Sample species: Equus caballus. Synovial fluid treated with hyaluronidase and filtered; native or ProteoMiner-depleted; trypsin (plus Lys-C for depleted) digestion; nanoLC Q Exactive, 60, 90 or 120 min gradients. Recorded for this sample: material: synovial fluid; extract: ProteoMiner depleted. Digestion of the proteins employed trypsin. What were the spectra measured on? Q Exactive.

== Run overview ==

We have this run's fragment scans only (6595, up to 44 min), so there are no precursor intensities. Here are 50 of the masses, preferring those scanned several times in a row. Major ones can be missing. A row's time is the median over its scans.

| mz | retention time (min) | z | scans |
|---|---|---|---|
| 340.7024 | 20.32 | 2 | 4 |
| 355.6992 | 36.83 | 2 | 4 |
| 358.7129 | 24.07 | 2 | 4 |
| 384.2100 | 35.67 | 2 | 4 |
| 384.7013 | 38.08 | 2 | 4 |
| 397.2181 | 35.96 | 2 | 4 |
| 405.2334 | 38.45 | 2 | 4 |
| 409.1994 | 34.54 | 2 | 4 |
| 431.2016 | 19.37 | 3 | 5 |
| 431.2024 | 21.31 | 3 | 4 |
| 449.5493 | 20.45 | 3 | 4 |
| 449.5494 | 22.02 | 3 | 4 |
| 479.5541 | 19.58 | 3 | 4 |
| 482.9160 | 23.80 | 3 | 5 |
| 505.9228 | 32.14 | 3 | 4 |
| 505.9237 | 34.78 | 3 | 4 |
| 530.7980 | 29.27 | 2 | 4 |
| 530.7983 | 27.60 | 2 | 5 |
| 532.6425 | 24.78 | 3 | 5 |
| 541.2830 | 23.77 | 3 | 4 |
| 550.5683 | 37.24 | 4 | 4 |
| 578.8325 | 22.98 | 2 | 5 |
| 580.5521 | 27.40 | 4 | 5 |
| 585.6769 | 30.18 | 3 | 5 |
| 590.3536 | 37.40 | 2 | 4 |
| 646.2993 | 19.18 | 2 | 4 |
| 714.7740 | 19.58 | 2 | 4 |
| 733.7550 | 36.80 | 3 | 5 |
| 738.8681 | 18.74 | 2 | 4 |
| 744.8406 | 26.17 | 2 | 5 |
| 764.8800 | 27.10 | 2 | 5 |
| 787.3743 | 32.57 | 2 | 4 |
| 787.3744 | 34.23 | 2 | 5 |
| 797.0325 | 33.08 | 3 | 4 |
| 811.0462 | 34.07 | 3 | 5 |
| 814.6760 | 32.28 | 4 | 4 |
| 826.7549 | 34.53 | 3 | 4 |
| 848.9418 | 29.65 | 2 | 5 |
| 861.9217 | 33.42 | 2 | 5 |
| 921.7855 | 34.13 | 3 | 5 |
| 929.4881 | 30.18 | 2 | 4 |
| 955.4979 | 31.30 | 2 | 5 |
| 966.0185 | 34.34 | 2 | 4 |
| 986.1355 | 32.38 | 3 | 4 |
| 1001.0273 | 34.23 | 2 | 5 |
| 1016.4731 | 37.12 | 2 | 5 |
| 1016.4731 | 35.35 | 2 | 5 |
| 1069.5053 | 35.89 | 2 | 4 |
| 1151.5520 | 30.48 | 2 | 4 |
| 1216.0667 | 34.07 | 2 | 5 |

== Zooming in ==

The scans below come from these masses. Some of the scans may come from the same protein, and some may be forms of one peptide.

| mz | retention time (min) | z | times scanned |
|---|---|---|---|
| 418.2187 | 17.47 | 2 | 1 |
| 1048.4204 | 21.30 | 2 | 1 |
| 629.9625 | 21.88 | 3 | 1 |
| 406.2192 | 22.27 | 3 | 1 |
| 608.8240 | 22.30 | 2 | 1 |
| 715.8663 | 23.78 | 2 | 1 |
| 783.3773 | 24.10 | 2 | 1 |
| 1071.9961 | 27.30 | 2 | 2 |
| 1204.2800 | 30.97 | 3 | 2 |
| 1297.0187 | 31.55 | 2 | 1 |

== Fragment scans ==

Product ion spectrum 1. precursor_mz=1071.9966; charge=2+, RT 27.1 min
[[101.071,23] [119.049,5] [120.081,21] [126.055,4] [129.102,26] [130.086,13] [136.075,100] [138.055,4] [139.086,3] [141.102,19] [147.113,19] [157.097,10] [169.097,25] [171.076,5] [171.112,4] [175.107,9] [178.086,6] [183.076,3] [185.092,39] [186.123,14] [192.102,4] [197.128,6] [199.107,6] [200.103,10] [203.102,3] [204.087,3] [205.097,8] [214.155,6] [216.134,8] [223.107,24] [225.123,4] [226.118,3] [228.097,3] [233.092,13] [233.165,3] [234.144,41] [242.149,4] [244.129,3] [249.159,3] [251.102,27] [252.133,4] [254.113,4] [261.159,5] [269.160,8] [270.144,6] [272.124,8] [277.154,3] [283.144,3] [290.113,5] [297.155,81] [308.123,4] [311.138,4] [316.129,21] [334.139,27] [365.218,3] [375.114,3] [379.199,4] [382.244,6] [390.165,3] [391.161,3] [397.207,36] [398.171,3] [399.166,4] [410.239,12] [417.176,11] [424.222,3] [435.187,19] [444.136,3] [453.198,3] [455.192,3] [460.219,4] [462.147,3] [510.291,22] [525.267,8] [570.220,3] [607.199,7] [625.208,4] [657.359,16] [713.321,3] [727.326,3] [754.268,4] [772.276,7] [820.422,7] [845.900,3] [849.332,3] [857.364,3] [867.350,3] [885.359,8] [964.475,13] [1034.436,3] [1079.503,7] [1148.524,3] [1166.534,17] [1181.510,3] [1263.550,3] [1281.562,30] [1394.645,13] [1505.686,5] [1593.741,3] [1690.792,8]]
Call: YSTTPAQLDSDGSYFLYSK
How sure: firm, 99%
Protein: Ig-like domain-containing protein (H9GZT5)
Assigned peaks: 101.071: Q immonium, 120.081: F immonium, 129.102: y1-H2O, 130.086: y1-NH3, 136.075: Y immonium, 141.102: int PA-CO, 147.113: y1, 169.097: int PA, 171.112: int TP-CO, 175.107: int TT-CO, 185.092: int TT-H2O, 199.107: int TP, 200.103: int AQ, 203.102: int TT, 214.155: int QL-CO, 216.134: y2-H2O, 223.107: a2, 233.092: b2-H2O, 233.165: int FL-CO, 234.144: y2, 242.149: int QL, 249.159: int LY-CO, 251.102: b2, 252.133: int TPA-H2O, 261.159: int FL, 270.144: int TPA, 277.154: int LY, 283.144: int YF-CO, 290.113: int GSY-H2O, 297.155: int PAQ, 308.123: int GSY, 311.138: int YF, 334.139: b3-H2O, 375.114: int DSDG, 379.199: y3-H2O, 397.207: y3, 398.171: int SYF, 410.239: int PAQL, 424.222: int YFL, 435.187: b4-H2O, 453.198: b4, 455.192: int GSYF, 510.291: y4, 525.267: int PAQLD, 657.359: y5, 820.422: y6, 845.900: y15^2, 964.475: y8, 1079.503: y9, 1148.524: y10-H2O, 1166.534: y10, 1263.550: y11-H2O, 1281.562: y11, 1394.645: y12, 1505.686: y13-NH3, 1593.741: y14, 1690.792: y15

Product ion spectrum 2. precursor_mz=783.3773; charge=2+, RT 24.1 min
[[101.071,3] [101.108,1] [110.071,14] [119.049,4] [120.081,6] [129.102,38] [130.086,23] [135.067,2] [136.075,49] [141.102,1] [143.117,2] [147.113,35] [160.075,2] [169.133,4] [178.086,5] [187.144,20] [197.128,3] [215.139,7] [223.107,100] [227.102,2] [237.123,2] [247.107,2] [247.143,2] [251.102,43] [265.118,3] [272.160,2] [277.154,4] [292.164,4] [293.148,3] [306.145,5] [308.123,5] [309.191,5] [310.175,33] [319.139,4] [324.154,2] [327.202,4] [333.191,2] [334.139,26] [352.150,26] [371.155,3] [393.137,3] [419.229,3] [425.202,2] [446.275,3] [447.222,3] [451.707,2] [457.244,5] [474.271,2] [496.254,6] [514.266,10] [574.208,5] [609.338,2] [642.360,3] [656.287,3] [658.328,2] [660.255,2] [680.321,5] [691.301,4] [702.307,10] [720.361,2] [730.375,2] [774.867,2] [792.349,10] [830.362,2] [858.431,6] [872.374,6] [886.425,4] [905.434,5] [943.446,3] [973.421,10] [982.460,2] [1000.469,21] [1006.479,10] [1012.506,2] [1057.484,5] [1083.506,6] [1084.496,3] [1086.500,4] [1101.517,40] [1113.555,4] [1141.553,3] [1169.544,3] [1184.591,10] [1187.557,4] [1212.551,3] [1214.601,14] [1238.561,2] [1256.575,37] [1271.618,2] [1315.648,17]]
Call: unknown

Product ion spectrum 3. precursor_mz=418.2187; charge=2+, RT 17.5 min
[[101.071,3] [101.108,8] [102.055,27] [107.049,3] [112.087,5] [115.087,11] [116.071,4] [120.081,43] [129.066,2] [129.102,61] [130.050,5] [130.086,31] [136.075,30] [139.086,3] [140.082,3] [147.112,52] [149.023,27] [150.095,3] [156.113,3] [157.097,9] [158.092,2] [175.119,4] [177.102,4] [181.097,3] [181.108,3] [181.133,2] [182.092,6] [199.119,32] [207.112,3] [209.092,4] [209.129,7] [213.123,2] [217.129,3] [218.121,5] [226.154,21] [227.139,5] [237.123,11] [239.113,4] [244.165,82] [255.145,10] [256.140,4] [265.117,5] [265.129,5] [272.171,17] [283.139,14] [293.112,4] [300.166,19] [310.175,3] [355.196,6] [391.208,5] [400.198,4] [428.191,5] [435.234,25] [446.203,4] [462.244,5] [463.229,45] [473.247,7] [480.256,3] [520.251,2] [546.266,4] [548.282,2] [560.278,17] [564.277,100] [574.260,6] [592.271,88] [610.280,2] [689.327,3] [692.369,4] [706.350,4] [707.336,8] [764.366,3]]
Call: KQDYGPK
How sure: fair, 70%
Protein: AlkB homolog 4, lysine demethylase (ALKBH4, A0A3Q2HMU5), if the peptide is right
Assigned peaks: 101.071: Q immonium, 101.108: a1, 129.102: y1-H2O, 130.086: y1-NH3, 136.075: Y immonium, 147.112: y1, 226.154: y2-H2O, 227.139: y2-NH3, 244.165: y2, 564.277: a5, 574.260: b5-H2O, 592.271: b5, 689.327: b6, 707.336: y6

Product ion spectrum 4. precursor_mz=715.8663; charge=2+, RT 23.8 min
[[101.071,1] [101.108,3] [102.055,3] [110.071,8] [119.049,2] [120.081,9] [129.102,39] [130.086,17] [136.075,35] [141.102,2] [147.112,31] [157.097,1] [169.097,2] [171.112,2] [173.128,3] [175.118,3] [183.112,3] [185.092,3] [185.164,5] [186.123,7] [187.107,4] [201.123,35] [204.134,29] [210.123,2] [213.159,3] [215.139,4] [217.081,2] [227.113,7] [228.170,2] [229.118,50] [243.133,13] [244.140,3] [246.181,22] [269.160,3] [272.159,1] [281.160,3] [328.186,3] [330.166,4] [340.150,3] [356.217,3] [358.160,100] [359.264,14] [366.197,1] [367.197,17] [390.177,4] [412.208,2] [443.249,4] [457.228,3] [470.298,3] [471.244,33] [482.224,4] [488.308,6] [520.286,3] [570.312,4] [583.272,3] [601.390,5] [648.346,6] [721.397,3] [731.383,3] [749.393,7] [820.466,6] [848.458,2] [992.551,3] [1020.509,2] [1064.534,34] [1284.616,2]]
Call: SRYLQTVTDYGK
How sure: firm, 99%
Protein: Apolipoprotein A-II (APOA2, P83704)
Assigned peaks: 101.071: Q immonium, 101.108: K immonium, 129.102: y1-H2O, 130.086: y1-NH3, 136.075: Y immonium, 147.112: y1, 186.123: y2-H2O, 187.107: y2-NH3, 204.134: y2, 227.113: b2-NH3, 244.140: b2, 366.197: b6-H2O^2, 367.197: y3, 390.177: b3-NH3, 482.224: y4, 520.286: b4, 583.272: y5, 648.346: b5, 721.397: a6, 731.383: b6-H2O, 749.393: b6, 820.466: a7, 848.458: b7, 1064.534: b9, 1284.616: b11

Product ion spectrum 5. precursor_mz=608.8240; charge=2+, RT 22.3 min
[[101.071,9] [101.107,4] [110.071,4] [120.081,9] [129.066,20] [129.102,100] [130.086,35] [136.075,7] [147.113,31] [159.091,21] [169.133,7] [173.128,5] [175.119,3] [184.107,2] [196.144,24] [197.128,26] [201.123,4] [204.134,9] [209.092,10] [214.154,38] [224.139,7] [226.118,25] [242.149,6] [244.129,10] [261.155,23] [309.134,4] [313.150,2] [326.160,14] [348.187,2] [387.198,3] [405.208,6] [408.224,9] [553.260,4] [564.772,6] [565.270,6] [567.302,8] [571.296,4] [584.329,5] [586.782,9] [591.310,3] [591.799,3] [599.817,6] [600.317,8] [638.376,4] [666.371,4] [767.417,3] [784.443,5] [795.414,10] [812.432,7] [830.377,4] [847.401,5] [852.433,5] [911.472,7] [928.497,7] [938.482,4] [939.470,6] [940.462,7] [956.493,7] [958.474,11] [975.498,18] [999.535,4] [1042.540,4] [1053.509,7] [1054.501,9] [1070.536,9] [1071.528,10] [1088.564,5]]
Call: QIWRVEGSNK
How sure: firm, 99%
Protein: Gelsolin (GSN, Q28372)
Assigned peaks: 101.071: a1, 101.107: K immonium, 129.102: y1-H2O, 130.086: y1-NH3, 147.113: y1, 159.091: W immonium, 214.154: a2, 224.139: b2-H2O, 242.149: b2, 244.129: y2-NH3, 261.155: y2, 348.187: y3, 387.198: y4-H2O, 405.208: y4, 567.302: b4-NH3, 571.296: int WRVE, 584.329: b4, 599.817: precursor-H2O^2, 600.317: precursor-H2O^2 M+1, 666.371: b5-NH3, 784.443: a6, 795.414: b6-NH3, 812.432: b6, 852.433: b7-NH3, 928.497: a8, 938.482: b8-H2O, 939.470: b8-NH3, 956.493: b8, 958.474: y8-NH3, 975.498: y8, 1042.540: a9, 1053.509: b9-NH3, 1070.536: b9

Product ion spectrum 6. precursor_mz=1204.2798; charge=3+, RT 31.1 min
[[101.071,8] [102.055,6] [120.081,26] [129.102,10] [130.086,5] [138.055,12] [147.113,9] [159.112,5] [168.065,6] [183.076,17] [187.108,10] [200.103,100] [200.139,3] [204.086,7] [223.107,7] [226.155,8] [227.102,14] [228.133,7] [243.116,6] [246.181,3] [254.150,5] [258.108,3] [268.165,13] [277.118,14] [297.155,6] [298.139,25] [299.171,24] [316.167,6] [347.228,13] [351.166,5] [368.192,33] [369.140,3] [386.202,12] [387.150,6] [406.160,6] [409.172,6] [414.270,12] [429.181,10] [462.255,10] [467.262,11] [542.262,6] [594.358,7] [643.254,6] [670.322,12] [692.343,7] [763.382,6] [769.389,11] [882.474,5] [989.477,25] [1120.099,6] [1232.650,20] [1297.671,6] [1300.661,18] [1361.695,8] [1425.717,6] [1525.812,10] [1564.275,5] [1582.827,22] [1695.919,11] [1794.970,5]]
Call: AQVSVFEEGAEPEAMLQVLGPKPTLPEATEDTVK
How sure: firm, 99%
Protein: Gelsolin (GSN, Q28372)
Assigned peaks: 101.071: Q immonium, 102.055: E immonium, 120.081: F immonium, 129.102: y1-H2O, 130.086: y1-NH3, 147.113: y1, 159.112: int VS-CO, 183.076: b2-NH3, 187.108: int VS, 200.103: b2, 200.139: int QV-CO, 226.155: int PK, 227.102: int EP, 228.133: int QV, 246.181: y2, 258.108: int EGA, 268.165: int LGP, 277.118: int FE, 298.139: int AEP, 299.171: b3, 316.167: int AML, 347.228: y3, 368.192: b4-H2O, 386.202: b4, 387.150: int EEGA, 406.160: int FEE, 429.181: int PEAM, 462.255: y4, 467.262: b5-H2O, 542.262: int PEAML, 643.254: int PEATED, 670.322: int PEAMLQ, 692.343: y6, 763.382: y7, 989.477: y9, 1232.650: y23^2, 1300.661: y12, 1425.717: y27^2, 1525.812: y14, 1582.827: y15, 1695.919: y16, 1794.970: y17

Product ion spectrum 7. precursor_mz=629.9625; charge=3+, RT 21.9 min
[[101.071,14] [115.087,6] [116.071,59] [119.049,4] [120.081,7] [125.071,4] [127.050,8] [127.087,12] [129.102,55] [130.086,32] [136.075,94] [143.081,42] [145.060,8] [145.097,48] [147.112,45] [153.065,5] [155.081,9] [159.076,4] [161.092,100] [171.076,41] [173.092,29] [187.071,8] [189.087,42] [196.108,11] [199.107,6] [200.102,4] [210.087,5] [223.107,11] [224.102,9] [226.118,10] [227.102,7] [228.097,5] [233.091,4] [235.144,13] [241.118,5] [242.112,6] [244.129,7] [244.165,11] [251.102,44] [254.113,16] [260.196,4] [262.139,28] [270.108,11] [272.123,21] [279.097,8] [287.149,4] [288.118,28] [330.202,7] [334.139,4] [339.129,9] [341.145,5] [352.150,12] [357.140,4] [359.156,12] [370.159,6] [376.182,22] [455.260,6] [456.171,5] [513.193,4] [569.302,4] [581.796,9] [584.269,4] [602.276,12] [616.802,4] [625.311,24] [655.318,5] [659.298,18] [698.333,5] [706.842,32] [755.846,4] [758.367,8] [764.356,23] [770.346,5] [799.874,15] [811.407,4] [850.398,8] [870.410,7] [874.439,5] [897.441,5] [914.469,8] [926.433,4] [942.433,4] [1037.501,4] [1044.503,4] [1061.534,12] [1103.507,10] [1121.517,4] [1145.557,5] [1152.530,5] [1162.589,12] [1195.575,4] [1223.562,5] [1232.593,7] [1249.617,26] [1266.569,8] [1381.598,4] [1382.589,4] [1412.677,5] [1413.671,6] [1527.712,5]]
Call: TSTADYSTFRVGPENDK
How sure: firm, 99%
Protein: Fibrinogen gamma chain (FGG, F6W2Y1)
Assigned peaks: 120.081: F immonium, 127.087: int GP-CO, 129.102: y1-H2O, 130.086: y1-NH3, 136.075: Y immonium, 145.097: int TA-CO, 147.112: y1, 155.081: int GP, 159.076: int AD-CO, 161.092: a2, 171.076: b2-H2O, 173.092: int TA, 187.071: int AD, 189.087: b2, 199.107: int PE-CO, 223.107: int YS-CO, 227.102: int PE, 233.091: int YS-H2O, 244.129: y2-H2O, 251.102: int YS, 262.139: y2, 270.108: int TAD-H2O, 272.123: b3-H2O, 279.097: int DY, 288.118: int TAD, 334.139: int YST-H2O, 341.145: int PEN, 352.150: int YST, 359.156: y3-NH3, 376.182: y3, 456.171: int PEND, 581.796: y10^2, 584.269: y5-H2O, 602.276: y5, 616.802: y11-NH3^2, 625.311: y11^2, 659.298: y6, 698.333: y12-NH3^2, 706.842: y12^2, 755.846: y13-NH3^2, 758.367: y7, 764.356: y13^2, 799.874: y14^2, 850.398: y15^2, 897.441: y8-NH3, 914.469: y8, 1044.503: y9-NH3, 1061.534: y9, 1145.557: y10-NH3, 1162.589: y10, 1232.593: y11-NH3, 1249.617: y11, 1412.677: y12, 1413.671: y12 M+1, 1527.712: y13

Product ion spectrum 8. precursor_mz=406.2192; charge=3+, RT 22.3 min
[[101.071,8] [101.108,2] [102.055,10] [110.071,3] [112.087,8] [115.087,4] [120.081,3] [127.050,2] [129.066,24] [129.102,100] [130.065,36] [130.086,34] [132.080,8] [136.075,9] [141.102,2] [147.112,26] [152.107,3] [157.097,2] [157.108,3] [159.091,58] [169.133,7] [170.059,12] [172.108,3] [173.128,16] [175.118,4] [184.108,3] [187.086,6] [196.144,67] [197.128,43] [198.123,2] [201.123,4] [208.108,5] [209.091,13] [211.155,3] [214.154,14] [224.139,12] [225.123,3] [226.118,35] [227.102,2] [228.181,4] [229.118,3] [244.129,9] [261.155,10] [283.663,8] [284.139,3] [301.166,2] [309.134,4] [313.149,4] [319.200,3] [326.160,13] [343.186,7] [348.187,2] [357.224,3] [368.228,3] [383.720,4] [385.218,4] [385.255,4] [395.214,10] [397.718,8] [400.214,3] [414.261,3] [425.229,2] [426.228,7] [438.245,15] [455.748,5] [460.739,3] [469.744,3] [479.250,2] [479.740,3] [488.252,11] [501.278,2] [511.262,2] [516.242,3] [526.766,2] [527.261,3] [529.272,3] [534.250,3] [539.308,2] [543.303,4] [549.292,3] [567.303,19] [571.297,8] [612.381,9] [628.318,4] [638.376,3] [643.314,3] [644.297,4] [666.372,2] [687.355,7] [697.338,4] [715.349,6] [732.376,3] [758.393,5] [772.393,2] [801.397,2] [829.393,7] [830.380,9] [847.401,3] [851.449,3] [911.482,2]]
Same neutral mass as scan 5, at another charge and at about the same time. Shared peaks include scan 5's y1, y2 and y3.
Call: QIWRVEGSNK
How sure: firm, 99%
Protein: Gelsolin (GSN, Q28372)
Assigned peaks: 101.071: a1, 101.108: K immonium, 102.055: E immonium, 112.087: R-NH3 immonium, 129.102: y1-H2O, 130.086: y1-NH3, 147.112: y1, 159.091: W immonium, 214.154: a2, 224.139: b2-H2O, 225.123: b2-NH3, 244.129: y2-NH3, 261.155: y2, 283.663: b4-H2O^2, 348.187: y3, 385.218: int RVE, 395.214: y7^2, 397.718: b6-H2O^2, 400.214: precursor-H2O^3, 426.228: b7-H2O^2, 469.744: b8-H2O^2, 479.250: y8-H2O^2, 479.740: y8-NH3^2, 488.252: y8^2, 516.242: y5-H2O, 526.766: b9-H2O^2, 527.261: b9-NH3^2, 534.250: y5, 567.303: b4-NH3, 571.297: int WRVE, 666.372: b5-NH3, 772.393: y7-NH3, 851.449: b7-H2O

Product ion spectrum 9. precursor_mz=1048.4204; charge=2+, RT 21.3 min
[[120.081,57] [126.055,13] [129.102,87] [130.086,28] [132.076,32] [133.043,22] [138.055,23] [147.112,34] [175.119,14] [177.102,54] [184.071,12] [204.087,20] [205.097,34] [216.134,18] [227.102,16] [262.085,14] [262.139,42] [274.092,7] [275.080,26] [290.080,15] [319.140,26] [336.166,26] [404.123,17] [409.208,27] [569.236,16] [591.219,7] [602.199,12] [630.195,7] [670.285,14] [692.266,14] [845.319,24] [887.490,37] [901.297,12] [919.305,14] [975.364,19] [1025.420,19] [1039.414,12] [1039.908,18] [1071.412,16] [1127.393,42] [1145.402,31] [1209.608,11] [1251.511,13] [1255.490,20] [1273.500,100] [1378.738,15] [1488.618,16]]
Call: GFNC(+57.02)ESKPEPEETC(+57.02)FDK, carrying a sodium ion in place of a proton (+21.982 Da) at an undetermined site
How sure: good, 90%
Protein: Fibronectin (FN1, Q28377)
Assigned peaks: 120.081: F immonium, 129.102: y1-H2O, 130.086: y1-NH3, 133.043: C(cam) immonium, 147.112: y1, 177.102: a2, 205.097: b2, 262.139: y2, 319.140: b3, 409.208: y3, 569.236: y4, 602.199: a5, 630.195: b5, 670.285: y5, 845.319: b7, 975.364: b16^2, 1025.420: y8, 1039.414: precursor-H2O^2, 1039.908: precursor-NH3^2, 1071.412: b9, 1251.511: y10

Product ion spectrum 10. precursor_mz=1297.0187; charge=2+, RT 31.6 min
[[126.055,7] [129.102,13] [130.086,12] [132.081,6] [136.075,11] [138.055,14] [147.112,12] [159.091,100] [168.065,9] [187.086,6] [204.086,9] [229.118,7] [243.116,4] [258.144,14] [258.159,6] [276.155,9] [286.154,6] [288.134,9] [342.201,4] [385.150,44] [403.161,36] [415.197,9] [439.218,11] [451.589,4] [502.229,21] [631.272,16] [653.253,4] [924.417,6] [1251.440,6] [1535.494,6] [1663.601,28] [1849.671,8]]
Call: DTWVELWPEADEC(+57.02)QDEEYEK and a sodium ion in place of a proton (+21.982 Da), position not fixed by the fragments
How sure: tentative, 40%
Protein: Complement C3 (C3, A0A9L0RG95), if the peptide is right
Assigned peaks: 129.102: y1-H2O, 130.086: y1-NH3, 136.075: Y immonium, 147.112: y1, 159.091: W immonium, 229.118: int VE, 258.144: y2-H2O, 258.159: int WV-CO, 276.155: y2, 286.154: int WV, 288.134: int TW, 342.201: int VEL, 385.150: b3-H2O, 403.161: b3, 415.197: int WVE, 439.218: y3, 502.229: b4, 631.272: b5, 1251.440: y9, 1663.601: y13, 1849.671: y14

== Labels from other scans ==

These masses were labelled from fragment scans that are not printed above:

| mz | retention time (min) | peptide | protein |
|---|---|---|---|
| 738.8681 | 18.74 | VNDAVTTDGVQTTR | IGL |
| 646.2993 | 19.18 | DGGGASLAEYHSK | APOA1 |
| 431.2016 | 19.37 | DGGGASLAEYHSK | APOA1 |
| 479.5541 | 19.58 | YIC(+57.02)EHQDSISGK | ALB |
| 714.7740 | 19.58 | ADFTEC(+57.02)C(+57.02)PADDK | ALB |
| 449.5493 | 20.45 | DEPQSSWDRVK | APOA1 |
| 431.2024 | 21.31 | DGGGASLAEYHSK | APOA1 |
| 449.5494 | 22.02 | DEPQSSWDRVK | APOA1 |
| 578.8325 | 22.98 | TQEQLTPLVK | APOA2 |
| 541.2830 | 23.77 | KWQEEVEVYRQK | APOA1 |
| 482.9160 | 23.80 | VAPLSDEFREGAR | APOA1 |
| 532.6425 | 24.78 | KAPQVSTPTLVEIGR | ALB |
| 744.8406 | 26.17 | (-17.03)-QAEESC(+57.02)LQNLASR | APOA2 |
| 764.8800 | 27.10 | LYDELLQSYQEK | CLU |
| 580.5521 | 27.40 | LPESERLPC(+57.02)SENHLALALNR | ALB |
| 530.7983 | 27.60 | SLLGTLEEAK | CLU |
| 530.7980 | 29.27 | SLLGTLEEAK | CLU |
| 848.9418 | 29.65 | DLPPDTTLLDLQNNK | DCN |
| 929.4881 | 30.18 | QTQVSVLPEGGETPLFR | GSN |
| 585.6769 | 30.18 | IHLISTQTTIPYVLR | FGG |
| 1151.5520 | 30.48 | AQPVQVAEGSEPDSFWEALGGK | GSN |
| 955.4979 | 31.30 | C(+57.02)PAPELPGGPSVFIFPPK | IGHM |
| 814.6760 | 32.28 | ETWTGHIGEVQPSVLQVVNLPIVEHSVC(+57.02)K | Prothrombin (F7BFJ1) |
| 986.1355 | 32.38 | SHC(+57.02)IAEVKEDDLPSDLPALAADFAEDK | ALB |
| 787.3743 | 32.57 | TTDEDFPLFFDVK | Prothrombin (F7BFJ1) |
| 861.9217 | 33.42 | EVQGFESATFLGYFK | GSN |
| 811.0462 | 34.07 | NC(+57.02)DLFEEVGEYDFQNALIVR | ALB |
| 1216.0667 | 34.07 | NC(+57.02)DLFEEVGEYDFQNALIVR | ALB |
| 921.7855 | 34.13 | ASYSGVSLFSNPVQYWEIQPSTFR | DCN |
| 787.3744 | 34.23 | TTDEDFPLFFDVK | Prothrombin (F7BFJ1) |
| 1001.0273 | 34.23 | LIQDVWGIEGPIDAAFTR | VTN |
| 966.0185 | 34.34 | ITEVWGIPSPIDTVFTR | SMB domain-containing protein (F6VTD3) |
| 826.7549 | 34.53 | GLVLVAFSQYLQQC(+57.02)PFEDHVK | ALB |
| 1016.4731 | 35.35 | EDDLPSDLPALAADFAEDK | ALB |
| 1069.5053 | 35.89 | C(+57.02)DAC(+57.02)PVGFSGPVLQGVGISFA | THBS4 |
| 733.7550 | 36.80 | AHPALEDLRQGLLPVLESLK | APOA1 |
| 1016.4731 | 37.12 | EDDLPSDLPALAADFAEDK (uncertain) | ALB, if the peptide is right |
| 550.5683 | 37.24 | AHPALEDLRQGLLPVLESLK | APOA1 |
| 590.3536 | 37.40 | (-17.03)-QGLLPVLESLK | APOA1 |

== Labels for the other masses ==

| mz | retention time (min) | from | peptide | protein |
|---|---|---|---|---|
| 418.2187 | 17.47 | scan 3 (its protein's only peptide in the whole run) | KQDYGPK (uncertain) | ALKBH4, if the peptide is right (rests on one peptide) |
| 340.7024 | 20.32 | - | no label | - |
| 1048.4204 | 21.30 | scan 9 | GFNC(+57.02)ESKPEPEETC(+57.02)FDK with a sodium ion in place of a proton (+21.982 Da); the site is not settled | FN1 |
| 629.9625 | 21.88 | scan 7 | TSTADYSTFRVGPENDK | FGG |
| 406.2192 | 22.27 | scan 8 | QIWRVEGSNK | GSN |
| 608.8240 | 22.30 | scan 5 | QIWRVEGSNK | GSN |
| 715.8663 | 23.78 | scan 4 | SRYLQTVTDYGK | APOA2 |
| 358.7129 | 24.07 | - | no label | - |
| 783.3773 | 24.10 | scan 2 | no label | - |
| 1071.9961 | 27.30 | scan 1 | YSTTPAQLDSDGSYFLYSK | Ig-like domain-containing protein (H9GZT5) |
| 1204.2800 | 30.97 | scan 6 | AQVSVFEEGAEPEAMLQVLGPKPTLPEATEDTVK | GSN |
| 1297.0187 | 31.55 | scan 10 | DTWVELWPEADEC(+57.02)QDEEYEK with a sodium ion in place of a proton (+21.982 Da); the site is not settled (only a guess) | Complement C3 (A0A9L0RG95), if the peptide is right |
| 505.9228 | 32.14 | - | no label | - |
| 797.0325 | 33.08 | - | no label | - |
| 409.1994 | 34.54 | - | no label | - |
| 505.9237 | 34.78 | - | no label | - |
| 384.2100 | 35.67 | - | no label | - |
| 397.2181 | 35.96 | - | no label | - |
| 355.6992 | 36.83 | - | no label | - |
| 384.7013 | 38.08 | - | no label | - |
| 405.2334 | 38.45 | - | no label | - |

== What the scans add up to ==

- Scans 5, 6 and 8: 2 peptides of Gelsolin (GSN, Q28372). These scans cover residues 205-238 and 397-406 of its 731 residues.